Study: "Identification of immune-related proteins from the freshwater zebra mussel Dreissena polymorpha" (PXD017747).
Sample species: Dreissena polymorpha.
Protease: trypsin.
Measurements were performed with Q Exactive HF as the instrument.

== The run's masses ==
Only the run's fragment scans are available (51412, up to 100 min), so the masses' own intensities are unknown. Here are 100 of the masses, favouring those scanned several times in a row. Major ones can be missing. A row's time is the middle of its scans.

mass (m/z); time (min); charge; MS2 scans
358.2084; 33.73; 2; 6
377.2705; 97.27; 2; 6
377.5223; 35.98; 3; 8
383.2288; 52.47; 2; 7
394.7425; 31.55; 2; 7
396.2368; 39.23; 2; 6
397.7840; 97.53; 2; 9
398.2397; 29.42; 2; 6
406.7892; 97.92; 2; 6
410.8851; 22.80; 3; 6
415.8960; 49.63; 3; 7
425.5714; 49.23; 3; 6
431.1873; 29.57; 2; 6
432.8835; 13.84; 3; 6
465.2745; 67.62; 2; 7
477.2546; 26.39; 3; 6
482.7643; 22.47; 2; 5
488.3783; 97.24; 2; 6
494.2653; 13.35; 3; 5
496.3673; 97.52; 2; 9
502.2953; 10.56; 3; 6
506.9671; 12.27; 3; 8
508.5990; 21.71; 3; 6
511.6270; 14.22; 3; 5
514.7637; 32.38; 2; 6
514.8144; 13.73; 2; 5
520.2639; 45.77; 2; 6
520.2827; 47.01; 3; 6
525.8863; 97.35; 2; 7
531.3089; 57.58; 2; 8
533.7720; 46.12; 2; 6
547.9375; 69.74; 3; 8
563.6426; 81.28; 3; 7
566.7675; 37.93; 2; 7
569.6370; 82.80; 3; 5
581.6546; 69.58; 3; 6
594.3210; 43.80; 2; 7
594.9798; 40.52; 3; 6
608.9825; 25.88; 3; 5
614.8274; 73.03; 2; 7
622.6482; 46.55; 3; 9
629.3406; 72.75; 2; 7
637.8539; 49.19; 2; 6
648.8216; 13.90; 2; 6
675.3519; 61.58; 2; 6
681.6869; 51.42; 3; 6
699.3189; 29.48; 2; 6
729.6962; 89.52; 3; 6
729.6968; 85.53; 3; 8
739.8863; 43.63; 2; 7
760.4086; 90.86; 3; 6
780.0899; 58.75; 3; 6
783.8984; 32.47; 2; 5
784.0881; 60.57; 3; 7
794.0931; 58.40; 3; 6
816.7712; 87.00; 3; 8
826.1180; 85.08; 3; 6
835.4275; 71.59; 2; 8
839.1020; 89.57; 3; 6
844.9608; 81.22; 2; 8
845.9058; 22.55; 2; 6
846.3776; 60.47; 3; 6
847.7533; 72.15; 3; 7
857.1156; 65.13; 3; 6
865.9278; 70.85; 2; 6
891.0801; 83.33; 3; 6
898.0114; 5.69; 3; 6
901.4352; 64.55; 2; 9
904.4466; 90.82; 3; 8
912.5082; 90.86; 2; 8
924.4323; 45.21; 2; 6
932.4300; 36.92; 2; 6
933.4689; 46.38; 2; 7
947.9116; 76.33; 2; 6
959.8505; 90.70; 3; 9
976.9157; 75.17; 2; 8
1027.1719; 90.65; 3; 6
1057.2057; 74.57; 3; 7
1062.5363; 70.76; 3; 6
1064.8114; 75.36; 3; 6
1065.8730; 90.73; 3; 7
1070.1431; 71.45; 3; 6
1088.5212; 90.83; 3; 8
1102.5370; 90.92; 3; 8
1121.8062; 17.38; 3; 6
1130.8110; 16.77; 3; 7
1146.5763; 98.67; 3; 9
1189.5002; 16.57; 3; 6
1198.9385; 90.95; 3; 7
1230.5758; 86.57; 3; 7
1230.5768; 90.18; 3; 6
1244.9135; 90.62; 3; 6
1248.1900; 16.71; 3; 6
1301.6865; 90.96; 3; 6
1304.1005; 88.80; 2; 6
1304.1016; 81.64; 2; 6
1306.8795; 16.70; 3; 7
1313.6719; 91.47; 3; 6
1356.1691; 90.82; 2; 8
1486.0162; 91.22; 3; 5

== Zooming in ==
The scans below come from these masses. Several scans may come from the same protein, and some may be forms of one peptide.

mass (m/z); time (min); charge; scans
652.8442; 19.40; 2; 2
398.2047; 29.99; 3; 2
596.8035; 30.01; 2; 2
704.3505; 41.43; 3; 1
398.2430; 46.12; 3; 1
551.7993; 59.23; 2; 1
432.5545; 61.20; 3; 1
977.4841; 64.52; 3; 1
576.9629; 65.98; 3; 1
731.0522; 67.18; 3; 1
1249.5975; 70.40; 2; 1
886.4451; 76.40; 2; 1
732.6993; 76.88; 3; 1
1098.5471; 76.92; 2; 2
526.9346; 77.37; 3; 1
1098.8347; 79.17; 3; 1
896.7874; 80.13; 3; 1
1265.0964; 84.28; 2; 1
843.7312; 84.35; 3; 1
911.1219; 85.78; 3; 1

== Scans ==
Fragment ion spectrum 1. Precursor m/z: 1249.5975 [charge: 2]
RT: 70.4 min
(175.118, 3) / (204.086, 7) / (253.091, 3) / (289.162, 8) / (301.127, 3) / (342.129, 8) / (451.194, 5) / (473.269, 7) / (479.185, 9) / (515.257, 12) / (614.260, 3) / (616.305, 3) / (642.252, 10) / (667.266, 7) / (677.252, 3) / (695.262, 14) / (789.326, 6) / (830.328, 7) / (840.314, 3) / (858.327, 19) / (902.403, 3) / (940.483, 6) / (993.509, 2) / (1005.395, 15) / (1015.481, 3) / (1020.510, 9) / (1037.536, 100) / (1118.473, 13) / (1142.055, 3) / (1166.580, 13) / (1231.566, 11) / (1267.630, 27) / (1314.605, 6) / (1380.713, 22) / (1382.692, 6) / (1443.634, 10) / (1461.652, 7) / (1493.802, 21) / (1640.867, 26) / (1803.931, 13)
Possible peptides:
#1 SEPEDHYFLLTEPPLNTPENR	0.99
Protein: Actin-related protein 3 (DPMN_061012, A0A9D4C722)
Assigned peaks:
- 175.118: y1+
- 253.091: DH internal
- 289.162: y2+
- 301.127: HY internal
- 342.129: PED internal
- 479.185: PEDH internal
- 515.257: y4+
- 616.305: y5+
- 642.252: PEDHY internal
- 667.266: a6+
- 677.252: b6-H2O+
- 695.262: b6+
- 830.328: a7+
- 840.314: b7-H2O+
- 858.327: b7+
- 940.483: y8+
- 1005.395: b8+
- 1020.510: y9-NH3+
- 1037.536: y9+
- 1118.473: b9+
- 1166.580: y10+
- 1231.566: b10+
- 1267.630: y11+
- 1314.605: b11-H2O+
- 1380.713: y12+
- 1443.634: b12-H2O+
- 1461.652: b12+
- 1493.802: y13+
- 1640.867: y14+
- 1803.931: y15+

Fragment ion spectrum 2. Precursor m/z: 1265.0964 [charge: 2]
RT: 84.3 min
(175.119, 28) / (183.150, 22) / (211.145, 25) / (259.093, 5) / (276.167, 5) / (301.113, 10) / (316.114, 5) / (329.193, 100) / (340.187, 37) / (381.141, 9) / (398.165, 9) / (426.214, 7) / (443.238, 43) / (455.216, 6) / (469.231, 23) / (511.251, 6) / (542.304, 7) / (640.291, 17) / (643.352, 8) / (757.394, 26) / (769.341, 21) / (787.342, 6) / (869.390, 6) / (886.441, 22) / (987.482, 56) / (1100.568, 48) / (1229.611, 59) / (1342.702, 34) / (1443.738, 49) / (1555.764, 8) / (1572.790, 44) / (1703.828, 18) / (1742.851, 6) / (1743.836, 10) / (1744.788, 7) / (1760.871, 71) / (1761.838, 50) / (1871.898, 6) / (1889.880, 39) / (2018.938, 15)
Possible peptides:
#1 ANDPLEEGMETLELTENTVNPGR	0.99
Protein: Ribosomal protein S6 kinase (DPMN_015998, A0A9D4N8U9)
Assigned peaks:
- 175.119: y1+
- 183.150: PL-CO internal
- 211.145: PL internal
- 259.093: EE internal
- 301.113: b3+
- 316.114: EEG internal
- 329.193: y3+
- 340.187: PLE internal
- 381.141: b4-NH3+
- 398.165: b4+
- 426.214: y4-NH3+
- 443.238: y4+
- 455.216: DPLE internal
- 469.231: PLEE internal
- 511.251: b5+
- 542.304: y5+
- 640.291: b6+
- 643.352: y6+
- 757.394: y7+
- 769.341: b7+
- 886.441: y8+
- 987.482: y9+
- 1100.568: y10+
- 1229.611: y11+
- 1342.702: y12+
- 1443.738: y13+
- 1555.764: y14-NH3+
- 1572.790: y14+
- 1703.828: y15+
- 1742.851: y16-H2O+
- 1743.836: y16-NH3+
- 1760.871: y16+
- 1871.898: y17-H2O+
- 1889.880: y17+
- 2018.938: y18+

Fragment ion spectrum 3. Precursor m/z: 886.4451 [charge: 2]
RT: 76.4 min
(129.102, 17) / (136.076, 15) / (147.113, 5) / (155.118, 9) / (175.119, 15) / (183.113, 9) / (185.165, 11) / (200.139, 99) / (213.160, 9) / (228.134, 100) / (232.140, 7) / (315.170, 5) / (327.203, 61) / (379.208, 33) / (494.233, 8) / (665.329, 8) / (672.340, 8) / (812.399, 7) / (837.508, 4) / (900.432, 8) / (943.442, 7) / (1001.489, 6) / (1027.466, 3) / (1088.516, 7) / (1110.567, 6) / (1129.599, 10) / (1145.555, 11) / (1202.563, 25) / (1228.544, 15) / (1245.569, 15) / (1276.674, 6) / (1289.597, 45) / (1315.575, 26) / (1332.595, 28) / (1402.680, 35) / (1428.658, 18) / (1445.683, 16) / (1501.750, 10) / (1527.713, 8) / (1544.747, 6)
Possible peptides:
#1 NIVLSGGSTMFK[Carbamyl]DFGR	0.65
Protein: Actin-related protein 3 (DPMN_061012, A0A9D4C722), if the peptide is right
Assigned peaks:
- 175.119: y1+
- 185.165: IV-CO internal
- 200.139: a2+
- 213.160: IV internal
- 228.134: b2+
- 232.140: y2+
- 327.203: b3+
- 379.208: y3+
- 494.233: y4+
- 665.329: y5+
- 812.399: y6+
- 943.442: y7+
- 1027.466: y8-NH3+
- 1228.544: y11-NH3+
- 1245.569: y11+
- 1315.575: y12-NH3+
- 1332.595: y12+
- 1428.658: y13-NH3+
- 1445.683: y13+
- 1527.713: y14-NH3+
- 1544.747: y14+

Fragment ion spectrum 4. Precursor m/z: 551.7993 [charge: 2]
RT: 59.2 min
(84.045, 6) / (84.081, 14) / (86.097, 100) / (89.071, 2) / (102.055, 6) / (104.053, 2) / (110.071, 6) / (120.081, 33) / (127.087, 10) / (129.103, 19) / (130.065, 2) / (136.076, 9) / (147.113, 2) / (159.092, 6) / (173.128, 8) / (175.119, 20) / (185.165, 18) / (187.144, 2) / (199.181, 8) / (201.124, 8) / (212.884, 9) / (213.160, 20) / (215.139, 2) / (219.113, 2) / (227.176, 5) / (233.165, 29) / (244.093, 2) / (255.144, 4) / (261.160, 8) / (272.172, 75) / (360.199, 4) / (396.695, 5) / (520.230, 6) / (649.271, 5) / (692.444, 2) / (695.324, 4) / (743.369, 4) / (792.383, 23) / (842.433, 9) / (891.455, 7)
Possible peptides:
#1 FIVNELDPR	0.60
Protein: DUF547 domain-containing protein (DPMN_100389, A0A9D4R7E5), if the peptide is right
Assigned peaks:
- 84.045: imm E-H2O
- 86.097: imm L/I
- 102.055: imm E
- 120.081: imm F
- 175.119: y1+
- 185.165: IV-CO internal
- 213.160: IV internal
- 233.165: a2+
- 244.093: NE internal
- 255.144: y2-NH3+
- 261.160: b2+
- 272.172: y2+
- 743.369: y6+
- 842.433: y7+

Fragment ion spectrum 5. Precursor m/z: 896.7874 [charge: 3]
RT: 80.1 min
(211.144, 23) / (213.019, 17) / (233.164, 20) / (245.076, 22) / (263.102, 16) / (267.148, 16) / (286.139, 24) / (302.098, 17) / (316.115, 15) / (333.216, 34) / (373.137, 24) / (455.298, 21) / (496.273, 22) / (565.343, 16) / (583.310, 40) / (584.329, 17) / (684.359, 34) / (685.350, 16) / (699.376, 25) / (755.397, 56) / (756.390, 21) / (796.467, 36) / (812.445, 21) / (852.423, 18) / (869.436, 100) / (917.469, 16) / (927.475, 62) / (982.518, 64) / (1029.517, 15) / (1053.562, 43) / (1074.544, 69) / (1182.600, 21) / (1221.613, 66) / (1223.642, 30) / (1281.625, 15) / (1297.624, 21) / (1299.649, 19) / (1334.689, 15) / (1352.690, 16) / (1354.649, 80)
Possible peptides:
#1 LGKGVEDLDFFIGDEALNATSYSVK	0.99
Protein: Actin-related protein 3 (DPMN_061012, A0A9D4C722)
Assigned peaks:
- 245.076: ED internal
- 263.102: DF internal
- 286.139: GVE internal
- 302.098: GDE internal
- 316.115: DEA internal
- 333.216: y3+
- 373.137: GDEA internal
- 455.298: b5+
- 496.273: y4+
- 583.310: y5+
- 584.329: b6+
- 684.359: y6+
- 699.376: b7+
- 755.397: y7+
- 812.445: b8+
- 852.423: y8-NH3+
- 869.436: y8+
- 927.475: b9+
- 982.518: y9+
- 1053.562: y10+
- 1074.544: b10+
- 1182.600: y11+
- 1221.613: b11+
- 1297.624: y12+
- 1334.689: b12+
- 1354.649: y13+

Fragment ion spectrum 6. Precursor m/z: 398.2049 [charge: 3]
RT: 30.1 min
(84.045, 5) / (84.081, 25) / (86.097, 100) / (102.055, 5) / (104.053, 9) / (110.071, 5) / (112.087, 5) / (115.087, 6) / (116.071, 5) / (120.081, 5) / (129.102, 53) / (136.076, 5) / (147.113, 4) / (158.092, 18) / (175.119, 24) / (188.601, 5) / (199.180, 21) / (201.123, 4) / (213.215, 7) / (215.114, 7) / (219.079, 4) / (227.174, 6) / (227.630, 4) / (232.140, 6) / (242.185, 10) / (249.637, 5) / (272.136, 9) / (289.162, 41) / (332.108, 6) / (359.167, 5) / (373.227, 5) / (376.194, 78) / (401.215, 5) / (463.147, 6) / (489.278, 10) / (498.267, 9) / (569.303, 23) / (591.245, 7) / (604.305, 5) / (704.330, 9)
Possible peptides:
#1 LKMSEDLSGGR	0.95
Protein: Actin-related protein 3 (DPMN_061012, A0A9D4C722)
Assigned peaks:
- 84.045: imm E-H2O
- 84.081: imm K-NH3
- 86.097: imm L/I
- 102.055: imm E
- 104.053: imm M
- 112.087: imm R-NH3
- 158.092: y1-NH3+
- 175.119: y1+
- 188.601: y4++
- 201.123: LS internal
- 215.114: y2-NH3+
- 219.079: MS internal
- 232.140: y2+
- 242.185: b2+
- 272.136: y3-NH3+
- 289.162: y3+
- 332.108: SED internal
- 359.167: y4-NH3+
- 373.227: b3+
- 376.194: y4+
- 463.147: MSED internal
- 489.278: y5+
- 604.305: y6+
- 704.330: b6+

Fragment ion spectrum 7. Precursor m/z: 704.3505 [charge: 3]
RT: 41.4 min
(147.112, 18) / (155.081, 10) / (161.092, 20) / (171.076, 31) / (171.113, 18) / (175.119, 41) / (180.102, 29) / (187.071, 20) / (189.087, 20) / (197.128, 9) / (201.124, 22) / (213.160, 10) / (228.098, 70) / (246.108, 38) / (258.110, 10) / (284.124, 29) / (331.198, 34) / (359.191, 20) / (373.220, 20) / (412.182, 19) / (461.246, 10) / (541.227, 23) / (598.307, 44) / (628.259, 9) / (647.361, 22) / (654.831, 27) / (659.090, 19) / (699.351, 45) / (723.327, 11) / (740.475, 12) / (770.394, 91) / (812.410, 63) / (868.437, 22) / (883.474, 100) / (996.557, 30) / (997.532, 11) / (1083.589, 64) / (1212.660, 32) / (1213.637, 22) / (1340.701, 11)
Possible peptides:
#1 TSGLEPGEQESIIATHNTAR	0.99
Protein: SCP domain-containing protein (DPMN_033927, A0A9D4RLL2)
Assigned peaks:
- 155.081: PG internal
- 161.092: a2+
- 171.076: b2-H2O+
- 171.113: GL internal
- 175.119: y1+
- 187.071: GE internal
- 189.087: b2+
- 201.124: SI internal
- 228.098: b3-H2O+
- 246.108: b3+
- 258.110: EQ internal
- 284.124: EPG internal
- 331.198: a4+
- 359.191: b4+
- 412.182: PGEQ internal
- 461.246: y4+
- 541.227: PGEQE internal
- 598.307: y5+
- 628.259: PGEQES internal
- 699.351: y6+
- 770.394: y7+
- 812.410: y15++
- 883.474: y8+
- 996.557: y9+
- 1083.589: y10+
- 1340.701: y12+

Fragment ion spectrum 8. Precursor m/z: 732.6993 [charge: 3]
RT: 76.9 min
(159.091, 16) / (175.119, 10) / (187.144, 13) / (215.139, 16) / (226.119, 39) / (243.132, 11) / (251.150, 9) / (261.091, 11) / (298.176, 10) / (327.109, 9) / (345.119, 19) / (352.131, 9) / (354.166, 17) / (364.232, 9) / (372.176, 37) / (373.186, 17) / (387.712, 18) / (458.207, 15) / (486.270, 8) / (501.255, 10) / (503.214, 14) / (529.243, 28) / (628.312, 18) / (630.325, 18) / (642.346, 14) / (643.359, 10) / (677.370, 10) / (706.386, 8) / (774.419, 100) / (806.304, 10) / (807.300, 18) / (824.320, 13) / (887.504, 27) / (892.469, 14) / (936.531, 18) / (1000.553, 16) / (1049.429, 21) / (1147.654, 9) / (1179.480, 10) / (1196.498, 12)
Possible peptides:
#1 MGYAGNTEPQFIIPSC[Carbamidomethyl]IAVK	0.90
Protein: Actin-related protein 3 (DPMN_061012, A0A9D4C722)
Assigned peaks:
- 298.176: IPS internal
- 327.109: PSC[Carbamidomethyl]-H2O internal
- 345.119: PSC[Carbamidomethyl] internal
- 352.131: b3+
- 373.186: PQF internal
- 387.712: y7++
- 458.207: IPSC[Carbamidomethyl] internal
- 486.270: PQFI internal
- 529.243: PSC[Carbamidomethyl]IA internal
- 628.312: PSC[Carbamidomethyl]IAV internal
- 677.370: y6+
- 774.419: y7+
- 806.304: b8-H2O+
- 807.300: b8-NH3+
- 824.320: b8+
- 887.504: y8+
- 1049.429: b10+
- 1147.654: y10+
- 1179.480: b11-NH3+
- 1196.498: b11+

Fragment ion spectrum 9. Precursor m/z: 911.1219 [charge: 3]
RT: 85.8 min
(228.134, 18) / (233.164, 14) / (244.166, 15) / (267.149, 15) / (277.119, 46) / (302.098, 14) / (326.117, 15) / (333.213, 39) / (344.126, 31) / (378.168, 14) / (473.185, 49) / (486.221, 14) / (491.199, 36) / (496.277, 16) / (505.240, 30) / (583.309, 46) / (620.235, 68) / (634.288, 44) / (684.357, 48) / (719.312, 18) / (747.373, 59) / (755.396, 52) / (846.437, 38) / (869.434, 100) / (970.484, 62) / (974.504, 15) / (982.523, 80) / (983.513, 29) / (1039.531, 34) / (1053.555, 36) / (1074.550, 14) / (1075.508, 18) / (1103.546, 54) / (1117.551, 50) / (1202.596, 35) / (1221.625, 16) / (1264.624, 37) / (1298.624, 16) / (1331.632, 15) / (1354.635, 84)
Against scan 5, the neutral mass is about 43.00 Da heavier. The peaks in common include that scan's y4+, y5+, y6+, y7+, y8+, y9+, y10+ and y13+. Moved by the same mass: scan 5's b9+ to 970.484, b10+ to 1117.551, b11+ to 1264.624.
Possible peptides:
#1 LGK[Carbamyl]GVEDLDFFIGDEALNATSYSVK	0.85
Protein: Actin-related protein 3 (DPMN_061012, A0A9D4C722)
Assigned peaks:
- 228.134: LN internal
- 302.098: GDE internal
- 333.213: y3+
- 473.185: EDLD internal
- 496.277: y4+
- 583.309: y5+
- 684.357: y6+
- 755.396: y7+
- 869.434: y8+
- 970.484: b9+
- 982.523: y9+
- 1053.555: y10+
- 1117.551: b10+
- 1264.624: b11+
- 1354.635: y13+

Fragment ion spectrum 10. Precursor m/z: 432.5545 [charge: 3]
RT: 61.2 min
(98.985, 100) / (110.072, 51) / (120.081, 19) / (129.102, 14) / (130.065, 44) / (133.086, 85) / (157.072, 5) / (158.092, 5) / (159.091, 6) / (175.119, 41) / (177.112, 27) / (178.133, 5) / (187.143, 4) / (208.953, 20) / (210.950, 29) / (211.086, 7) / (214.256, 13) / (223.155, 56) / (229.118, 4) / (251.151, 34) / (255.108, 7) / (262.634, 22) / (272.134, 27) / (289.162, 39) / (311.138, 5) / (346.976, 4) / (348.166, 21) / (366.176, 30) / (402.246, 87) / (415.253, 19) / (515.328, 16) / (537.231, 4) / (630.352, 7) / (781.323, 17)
Possible peptides:
#1 HIDWNDLINR	0.99
Protein: Ribosomal protein S6 kinase (DPMN_015998, A0A9D4N8U9)
Assigned peaks:
- 110.072: imm H
- 158.092: y1-NH3+
- 159.091: imm W
- 175.119: y1+
- 223.155: a2+
- 229.118: ID internal
- 251.151: b2+
- 272.134: y2-NH3+
- 289.162: y2+
- 348.166: b3-H2O+
- 366.176: b3+
- 402.246: y3+
- 515.328: y4+
- 630.352: y5+
- 781.323: b6+

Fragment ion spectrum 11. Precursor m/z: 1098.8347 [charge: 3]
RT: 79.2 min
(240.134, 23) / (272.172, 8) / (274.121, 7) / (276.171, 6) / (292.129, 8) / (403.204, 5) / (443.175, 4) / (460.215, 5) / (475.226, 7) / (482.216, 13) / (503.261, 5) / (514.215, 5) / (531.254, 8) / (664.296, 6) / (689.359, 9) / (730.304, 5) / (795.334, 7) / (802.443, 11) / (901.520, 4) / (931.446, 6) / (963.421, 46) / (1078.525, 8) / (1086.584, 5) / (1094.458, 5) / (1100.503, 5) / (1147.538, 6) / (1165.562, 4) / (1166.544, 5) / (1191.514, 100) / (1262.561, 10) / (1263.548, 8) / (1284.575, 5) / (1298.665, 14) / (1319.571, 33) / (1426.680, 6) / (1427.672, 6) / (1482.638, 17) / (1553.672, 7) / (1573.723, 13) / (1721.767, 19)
Possible peptides:
#1 AAFKPSEEAFSFGGFPAAYGAPMPAMC[Carbamidomethyl]TMPR	0.99
Protein: VWFA domain-containing protein (DPMN_101876, A0A9D4LI89)
Assigned peaks:
- 240.134: PAA internal
- 272.172: y2+
- 274.121: SFG-H2O internal
- 276.171: FK internal
- 292.129: SFG internal
- 403.204: y3+
- 443.175: PSEE internal
- 482.216: y8++
- 514.215: PSEEA internal
- 531.254: b10-NH3++
- 664.296: y5+
- 795.334: y6+
- 931.446: b9+
- 963.421: y8+
- 1078.525: b10+
- 1094.458: y9+
- 1147.538: b11-H2O+
- 1165.562: b11+
- 1166.544: b23++
- 1191.514: y10+
- 1262.561: y11+
- 1319.571: y12+
- 1426.680: b14+
- 1427.672: b14+ 13C
- 1482.638: y13+
- 1553.672: y14+
- 1573.723: b15+
- 1721.767: y16+

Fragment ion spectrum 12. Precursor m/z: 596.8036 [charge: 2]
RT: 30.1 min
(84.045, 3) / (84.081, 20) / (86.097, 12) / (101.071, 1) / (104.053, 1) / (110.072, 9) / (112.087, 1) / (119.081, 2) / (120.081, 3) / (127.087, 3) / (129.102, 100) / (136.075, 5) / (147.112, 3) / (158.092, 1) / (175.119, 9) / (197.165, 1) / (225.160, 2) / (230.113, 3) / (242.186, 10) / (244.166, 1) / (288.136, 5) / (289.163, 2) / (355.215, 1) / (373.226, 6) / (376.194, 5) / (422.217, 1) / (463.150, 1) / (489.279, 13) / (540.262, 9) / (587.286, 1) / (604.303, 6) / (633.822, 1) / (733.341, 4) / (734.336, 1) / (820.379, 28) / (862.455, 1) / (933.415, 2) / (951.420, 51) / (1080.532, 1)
The same neutral mass as scan 6, in a different charge state and at about the same time. Shared peaks include scan 6's b2+, b3+, y1+, y3+, y4+, y5+ and y6+.
Possible peptides:
#1 LKMSEDLSGGR	0.99
Protein: Actin-related protein 3 (DPMN_061012, A0A9D4C722)
Assigned peaks:
- 84.045: imm E-H2O
- 84.081: imm K-NH3
- 86.097: imm L/I
- 104.053: imm M
- 112.087: imm R-NH3
- 158.092: y1-NH3+
- 175.119: y1+
- 225.160: b2-NH3+
- 242.186: b2+
- 289.163: y3+
- 355.215: b3-H2O+
- 373.226: b3+
- 376.194: y4+
- 463.150: MSED internal
- 489.279: y5+
- 540.262: y10++
- 604.303: y6+
- 733.341: y7+
- 820.379: y8+
- 933.415: y9-H2O+
- 951.420: y9+

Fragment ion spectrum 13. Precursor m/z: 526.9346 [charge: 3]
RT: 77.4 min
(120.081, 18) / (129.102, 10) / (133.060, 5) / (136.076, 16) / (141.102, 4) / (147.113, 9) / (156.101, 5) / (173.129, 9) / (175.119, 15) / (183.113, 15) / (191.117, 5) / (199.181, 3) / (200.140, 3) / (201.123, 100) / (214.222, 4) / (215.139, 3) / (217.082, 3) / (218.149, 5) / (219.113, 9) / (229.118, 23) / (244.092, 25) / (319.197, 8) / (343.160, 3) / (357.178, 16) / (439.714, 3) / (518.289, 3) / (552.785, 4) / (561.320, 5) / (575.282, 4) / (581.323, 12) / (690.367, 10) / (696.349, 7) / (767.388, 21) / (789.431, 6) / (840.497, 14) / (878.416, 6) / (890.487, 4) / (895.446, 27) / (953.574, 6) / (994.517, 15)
Possible peptides:
#1 DLLDQVQADMFKR	0.99
Protein: proline--tRNA ligase (DPMN_099582, A0A9D4LEA6)
Assigned peaks:
- 120.081: imm F
- 175.119: y1+
- 201.123: a2+
- 229.118: b2+
- 244.092: DQ internal
- 343.160: DQV internal
- 357.178: LDQ internal
- 439.714: y7-NH3++
- 552.785: y9-H2O++
- 581.323: y4+
- 696.349: y5+
- 767.388: y6+
- 878.416: y7-NH3+
- 895.446: y7+
- 994.517: y8+

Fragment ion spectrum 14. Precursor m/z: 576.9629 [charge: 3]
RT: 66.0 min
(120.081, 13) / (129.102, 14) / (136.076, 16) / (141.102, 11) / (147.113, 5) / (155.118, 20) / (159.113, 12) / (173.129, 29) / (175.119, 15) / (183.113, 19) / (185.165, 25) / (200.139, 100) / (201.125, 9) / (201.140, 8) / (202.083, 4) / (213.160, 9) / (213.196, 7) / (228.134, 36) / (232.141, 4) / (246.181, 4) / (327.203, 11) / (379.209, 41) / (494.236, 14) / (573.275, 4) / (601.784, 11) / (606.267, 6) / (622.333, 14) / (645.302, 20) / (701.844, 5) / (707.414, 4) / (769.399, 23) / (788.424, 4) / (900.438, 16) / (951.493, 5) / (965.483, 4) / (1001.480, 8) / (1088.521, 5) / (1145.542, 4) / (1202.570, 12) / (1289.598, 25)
Possible peptides:
#1 NIVLSGGSTMFKDFGR	0.99
Protein: Actin-related protein 3 (DPMN_061012, A0A9D4C722)
Assigned peaks:
- 120.081: imm F
- 173.129: LS-CO internal
- 175.119: y1+
- 183.113: LS-H2O internal
- 185.165: IV-CO internal
- 200.139: a2+
- 201.125: LS internal
- 202.083: SGG internal
- 213.160: IV internal
- 228.134: b2+
- 232.141: y2+
- 327.203: b3+
- 379.209: y3+
- 494.236: y4+
- 573.275: y10++
- 601.784: y11++
- 622.333: y5+
- 645.302: y12++
- 701.844: y13++
- 769.399: y6+
- 900.438: y7+
- 1001.480: y8+
- 1088.521: y9+
- 1145.542: y10+
- 1202.570: y11+
- 1289.598: y12+

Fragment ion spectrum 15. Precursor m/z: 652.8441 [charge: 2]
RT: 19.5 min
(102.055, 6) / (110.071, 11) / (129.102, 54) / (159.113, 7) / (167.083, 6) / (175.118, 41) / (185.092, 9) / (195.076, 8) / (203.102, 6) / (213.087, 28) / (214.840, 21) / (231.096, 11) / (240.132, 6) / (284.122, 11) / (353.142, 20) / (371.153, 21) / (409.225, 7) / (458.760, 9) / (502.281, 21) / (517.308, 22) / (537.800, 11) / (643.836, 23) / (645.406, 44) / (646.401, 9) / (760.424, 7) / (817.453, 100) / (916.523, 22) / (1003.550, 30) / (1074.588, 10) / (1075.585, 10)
Possible peptides:
#1 ETASVGDKTIQR	0.99
Protein: Actin-related protein 3 (DPMN_061012, A0A9D4C722)
Assigned peaks:
- 102.055: a1+
- 175.118: y1+
- 203.102: a2+
- 213.087: b2-H2O+
- 231.096: b2+
- 284.122: b3-H2O+
- 371.153: b4-H2O+
- 409.225: y7++
- 458.760: y8++
- 502.281: y9++
- 517.308: y4+
- 537.800: y10++
- 643.836: precursor-H2O++
- 645.406: y5+
- 760.424: y6+
- 817.453: y7+
- 916.523: y8+
- 1003.550: y9+
- 1074.588: y10+
- 1075.585: y10+ 13C

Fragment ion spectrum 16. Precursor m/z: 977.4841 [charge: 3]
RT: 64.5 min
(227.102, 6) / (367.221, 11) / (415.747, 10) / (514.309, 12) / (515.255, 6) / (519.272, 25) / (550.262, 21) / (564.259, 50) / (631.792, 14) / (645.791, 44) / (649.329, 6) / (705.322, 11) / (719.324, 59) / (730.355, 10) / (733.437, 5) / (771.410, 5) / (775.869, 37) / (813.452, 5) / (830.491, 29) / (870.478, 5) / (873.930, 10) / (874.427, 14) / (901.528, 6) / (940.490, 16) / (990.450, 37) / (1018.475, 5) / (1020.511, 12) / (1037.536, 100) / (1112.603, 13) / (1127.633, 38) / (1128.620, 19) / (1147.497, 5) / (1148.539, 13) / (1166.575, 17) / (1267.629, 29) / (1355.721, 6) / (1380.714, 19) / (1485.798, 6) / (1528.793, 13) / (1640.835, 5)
Relative to scan 1, this peptide measures about 432.25 Da heavier. Shared peaks include scan 1's y4+, y8+, y9+, y10+, y11+ and y12+.
Possible peptides:
#1 YLRSEPEDHYFLLTEPPLNTPENR	0.99
Protein: Actin-related protein 3 (DPMN_061012, A0A9D4C722)
Assigned peaks:
- 227.102: EP internal
- 515.255: y4+
- 519.272: y9++
- 564.259: b9++
- 645.791: b10++
- 649.329: b5+
- 719.324: b11++
- 730.355: y6+
- 775.869: b12++
- 873.930: b14-H2O++
- 874.427: b14-NH3++
- 940.490: y8+
- 990.450: b8+
- 1020.511: y9-NH3+
- 1037.536: y9+
- 1166.575: y10+
- 1267.629: y11+
- 1380.714: y12+

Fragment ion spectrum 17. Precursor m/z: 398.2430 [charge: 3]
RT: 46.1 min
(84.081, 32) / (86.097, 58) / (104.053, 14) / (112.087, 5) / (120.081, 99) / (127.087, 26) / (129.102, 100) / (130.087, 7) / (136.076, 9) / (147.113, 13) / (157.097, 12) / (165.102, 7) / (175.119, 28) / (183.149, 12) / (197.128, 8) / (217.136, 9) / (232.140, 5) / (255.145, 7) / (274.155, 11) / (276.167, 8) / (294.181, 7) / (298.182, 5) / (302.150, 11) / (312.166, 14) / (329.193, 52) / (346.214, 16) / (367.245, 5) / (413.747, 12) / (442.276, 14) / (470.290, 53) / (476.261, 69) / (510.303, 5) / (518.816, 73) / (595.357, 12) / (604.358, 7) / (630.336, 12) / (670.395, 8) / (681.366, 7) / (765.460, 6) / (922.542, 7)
Possible peptides:
#1 GVPLRVELGPR	0.99
Protein: proline--tRNA ligase (DPMN_099582, A0A9D4LEA6)
Assigned peaks:
- 86.097: imm L/I
- 112.087: imm R-NH3
- 129.102: a2+
- 157.097: b2+
- 165.102: y3++
- 175.119: y1+
- 197.128: VP internal
- 255.145: y2-NH3+
- 312.166: y3-NH3+
- 329.193: y3+
- 346.214: y9+++
- 367.245: PLR internal
- 413.747: y7++
- 442.276: y4+
- 470.290: y8++
- 510.303: y9-NH3++
- 518.816: y9++
- 595.357: PLRVE internal
- 922.542: y8-NH3+

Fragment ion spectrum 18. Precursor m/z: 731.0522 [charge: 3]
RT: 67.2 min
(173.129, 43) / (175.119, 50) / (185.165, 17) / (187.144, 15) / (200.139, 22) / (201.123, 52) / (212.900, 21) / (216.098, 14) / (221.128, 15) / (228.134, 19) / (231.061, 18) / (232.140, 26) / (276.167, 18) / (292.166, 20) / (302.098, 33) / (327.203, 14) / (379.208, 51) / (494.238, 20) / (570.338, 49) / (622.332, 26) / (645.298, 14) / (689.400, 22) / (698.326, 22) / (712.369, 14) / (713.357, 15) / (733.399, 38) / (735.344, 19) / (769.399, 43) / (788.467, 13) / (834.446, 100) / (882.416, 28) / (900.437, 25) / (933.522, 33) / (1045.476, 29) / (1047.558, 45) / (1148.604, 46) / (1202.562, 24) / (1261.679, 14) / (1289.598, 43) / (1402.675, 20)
Possible peptides:
#1 GLYKNIVLSGGSTMFKDFGR isolated at M+1	0.99
Protein: Actin-related protein 3 (DPMN_061012, A0A9D4C722)
Assigned peaks:
- 175.119: y1+
- 232.140: y2+
- 327.203: NIV internal
- 379.208: y3+
- 494.238: y4+
- 622.332: y5+
- 645.298: y12++
- 689.400: b6+
- 769.399: y6+
- 788.467: b7+
- 882.416: y7-H2O+
- 900.437: y7+
- 1202.562: y11+
- 1289.598: y12+
- 1402.675: y13+

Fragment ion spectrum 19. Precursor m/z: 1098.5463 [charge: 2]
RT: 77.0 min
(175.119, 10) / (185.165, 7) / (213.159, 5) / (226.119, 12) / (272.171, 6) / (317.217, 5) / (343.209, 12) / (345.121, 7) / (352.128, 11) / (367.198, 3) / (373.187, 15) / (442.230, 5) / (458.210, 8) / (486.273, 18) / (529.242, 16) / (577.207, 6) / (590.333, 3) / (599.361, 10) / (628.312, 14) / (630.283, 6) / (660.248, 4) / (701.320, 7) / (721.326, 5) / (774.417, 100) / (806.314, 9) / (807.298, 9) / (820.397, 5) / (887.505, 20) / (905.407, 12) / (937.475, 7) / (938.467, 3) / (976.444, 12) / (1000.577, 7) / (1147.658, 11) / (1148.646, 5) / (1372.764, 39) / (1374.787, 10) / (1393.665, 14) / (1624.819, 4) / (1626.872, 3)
Same neutral mass as scan 8, in a different charge state and at about the same time. Shared peaks include scan 8's b3+, y7+, y8+ and y10+.
Possible peptides:
#1 MGYAGNTEPQFIIPSC[Carbamidomethyl]IAVK	0.90
Protein: Actin-related protein 3 (DPMN_061012, A0A9D4C722)
Assigned peaks:
- 226.119: PQ internal
- 317.217: y3+
- 345.121: PSC[Carbamidomethyl] internal
- 352.128: b3+
- 373.187: PQF internal
- 458.210: IPSC[Carbamidomethyl] internal
- 486.273: PQFI internal
- 529.242: PSC[Carbamidomethyl]IA internal
- 577.207: b6-NH3+
- 590.333: y5+
- 628.312: PSC[Carbamidomethyl]IAV internal
- 774.417: y7+
- 806.314: b8-H2O+
- 807.298: b8-NH3+
- 887.505: y8+
- 1000.577: y9+
- 1147.658: y10+
- 1372.764: y12+

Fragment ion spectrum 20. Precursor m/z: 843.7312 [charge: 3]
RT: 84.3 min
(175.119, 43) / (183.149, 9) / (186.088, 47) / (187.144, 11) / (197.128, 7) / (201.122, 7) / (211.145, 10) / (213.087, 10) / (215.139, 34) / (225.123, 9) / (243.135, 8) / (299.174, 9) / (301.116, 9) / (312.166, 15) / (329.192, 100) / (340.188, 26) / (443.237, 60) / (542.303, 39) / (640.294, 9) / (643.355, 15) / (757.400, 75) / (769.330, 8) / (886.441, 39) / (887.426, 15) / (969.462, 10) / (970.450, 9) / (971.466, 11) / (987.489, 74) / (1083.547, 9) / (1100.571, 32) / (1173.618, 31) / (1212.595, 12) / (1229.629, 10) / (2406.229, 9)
The same neutral mass as scan 2, in a different charge state and at about the same time. The peaks in common include that scan's y4+, y5+, y6+, y7+, y8+, y9+, y10+ and y11+.
Possible peptides:
#1 ANDPLEEGMETLELTENTVNPGR	0.99
Protein: Ribosomal protein S6 kinase (DPMN_015998, A0A9D4N8U9)
Assigned peaks:
- 175.119: y1+
- 183.149: PL-CO internal
- 186.088: b2+
- 187.144: TL-CO internal
- 197.128: TL-H2O internal
- 201.122: TV internal
- 211.145: PL internal
- 213.087: DP internal
- 215.139: TL internal
- 225.123: LE-H2O internal
- 243.135: LE internal
- 301.116: b3+
- 312.166: y3-NH3+
- 329.192: y3+
- 340.188: PLE internal
- 443.237: y4+
- 542.303: y5+
- 640.294: b6+
- 643.355: y6+
- 757.400: y7+
- 769.330: b7+
- 886.441: y8+
- 970.450: y9-NH3+
- 987.489: y9+
- 1083.547: y10-NH3+
- 1100.571: y10+
- 1212.595: y11-NH3+
- 1229.629: y11+

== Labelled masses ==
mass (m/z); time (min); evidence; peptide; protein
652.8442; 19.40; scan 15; ETASVGDKTIQR; Actin-related protein 3 (A0A9D4C722)
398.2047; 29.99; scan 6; LKMSEDLSGGR; Actin-related protein 3 (A0A9D4C722)
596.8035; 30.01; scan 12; LKMSEDLSGGR; Actin-related protein 3 (A0A9D4C722)
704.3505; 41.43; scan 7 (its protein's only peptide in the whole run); TSGLEPGEQESIIATHNTAR; SCP domain-containing protein (A0A9D4RLL2) (rests on one peptide)
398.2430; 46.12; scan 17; GVPLRVELGPR; proline--tRNA ligase (A0A9D4LEA6)
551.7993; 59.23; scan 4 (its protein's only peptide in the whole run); FIVNELDPR (uncertain); DUF547 domain-containing protein (A0A9D4R7E5), if the peptide is right (rests on one peptide)
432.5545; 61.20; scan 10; HIDWNDLINR; Ribosomal protein S6 kinase (A0A9D4N8U9)
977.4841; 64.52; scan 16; YLRSEPEDHYFLLTEPPLNTPENR; Actin-related protein 3 (A0A9D4C722)
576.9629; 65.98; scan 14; NIVLSGGSTMFKDFGR; Actin-related protein 3 (A0A9D4C722)
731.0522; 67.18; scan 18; GLYKNIVLSGGSTMFKDFGR isolated at M+1; Actin-related protein 3 (A0A9D4C722)
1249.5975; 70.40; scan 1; SEPEDHYFLLTEPPLNTPENR; Actin-related protein 3 (A0A9D4C722)
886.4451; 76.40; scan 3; NIVLSGGSTMFK[Carbamyl]DFGR (uncertain); Actin-related protein 3 (A0A9D4C722), if the peptide is right
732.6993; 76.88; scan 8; MGYAGNTEPQFIIPSC[Carbamidomethyl]IAVK; Actin-related protein 3 (A0A9D4C722)
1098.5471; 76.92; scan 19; MGYAGNTEPQFIIPSC[Carbamidomethyl]IAVK; Actin-related protein 3 (A0A9D4C722)
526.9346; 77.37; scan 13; DLLDQVQADMFKR; proline--tRNA ligase (A0A9D4LEA6)
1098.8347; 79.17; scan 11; AAFKPSEEAFSFGGFPAAYGAPMPAMC[Carbamidomethyl]TMPR; VWFA domain-containing protein (A0A9D4LI89)
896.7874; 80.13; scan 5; LGKGVEDLDFFIGDEALNATSYSVK; Actin-related protein 3 (A0A9D4C722)
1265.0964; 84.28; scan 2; ANDPLEEGMETLELTENTVNPGR; Ribosomal protein S6 kinase (A0A9D4N8U9)
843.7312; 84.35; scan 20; ANDPLEEGMETLELTENTVNPGR; Ribosomal protein S6 kinase (A0A9D4N8U9)
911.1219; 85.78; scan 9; LGK[Carbamyl]GVEDLDFFIGDEALNATSYSVK; Actin-related protein 3 (A0A9D4C722)

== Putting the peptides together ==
- Scans 1, 5, 6, 8, 9, 12, 14, 15, 16, 18 and 19: 8 peptides of Actin-related protein 3 (DPMN_061012, A0A9D4C722). These scans cover residues 19-75, 100-123, 314-333 and 347-357 of its 418 residues. Scan 3 may belong here too.
- Scans 2, 10 and 20: 2 peptides of Ribosomal protein S6 kinase (DPMN_015998, A0A9D4N8U9). These scans cover residues 37-59 and 330-339 of its 602 residues.
- Scans 13 and 17: 2 peptides of proline--tRNA ligase (DPMN_099582, A0A9D4LEA6). These scans cover residues 39-49 and 80-92 of its 191 residues.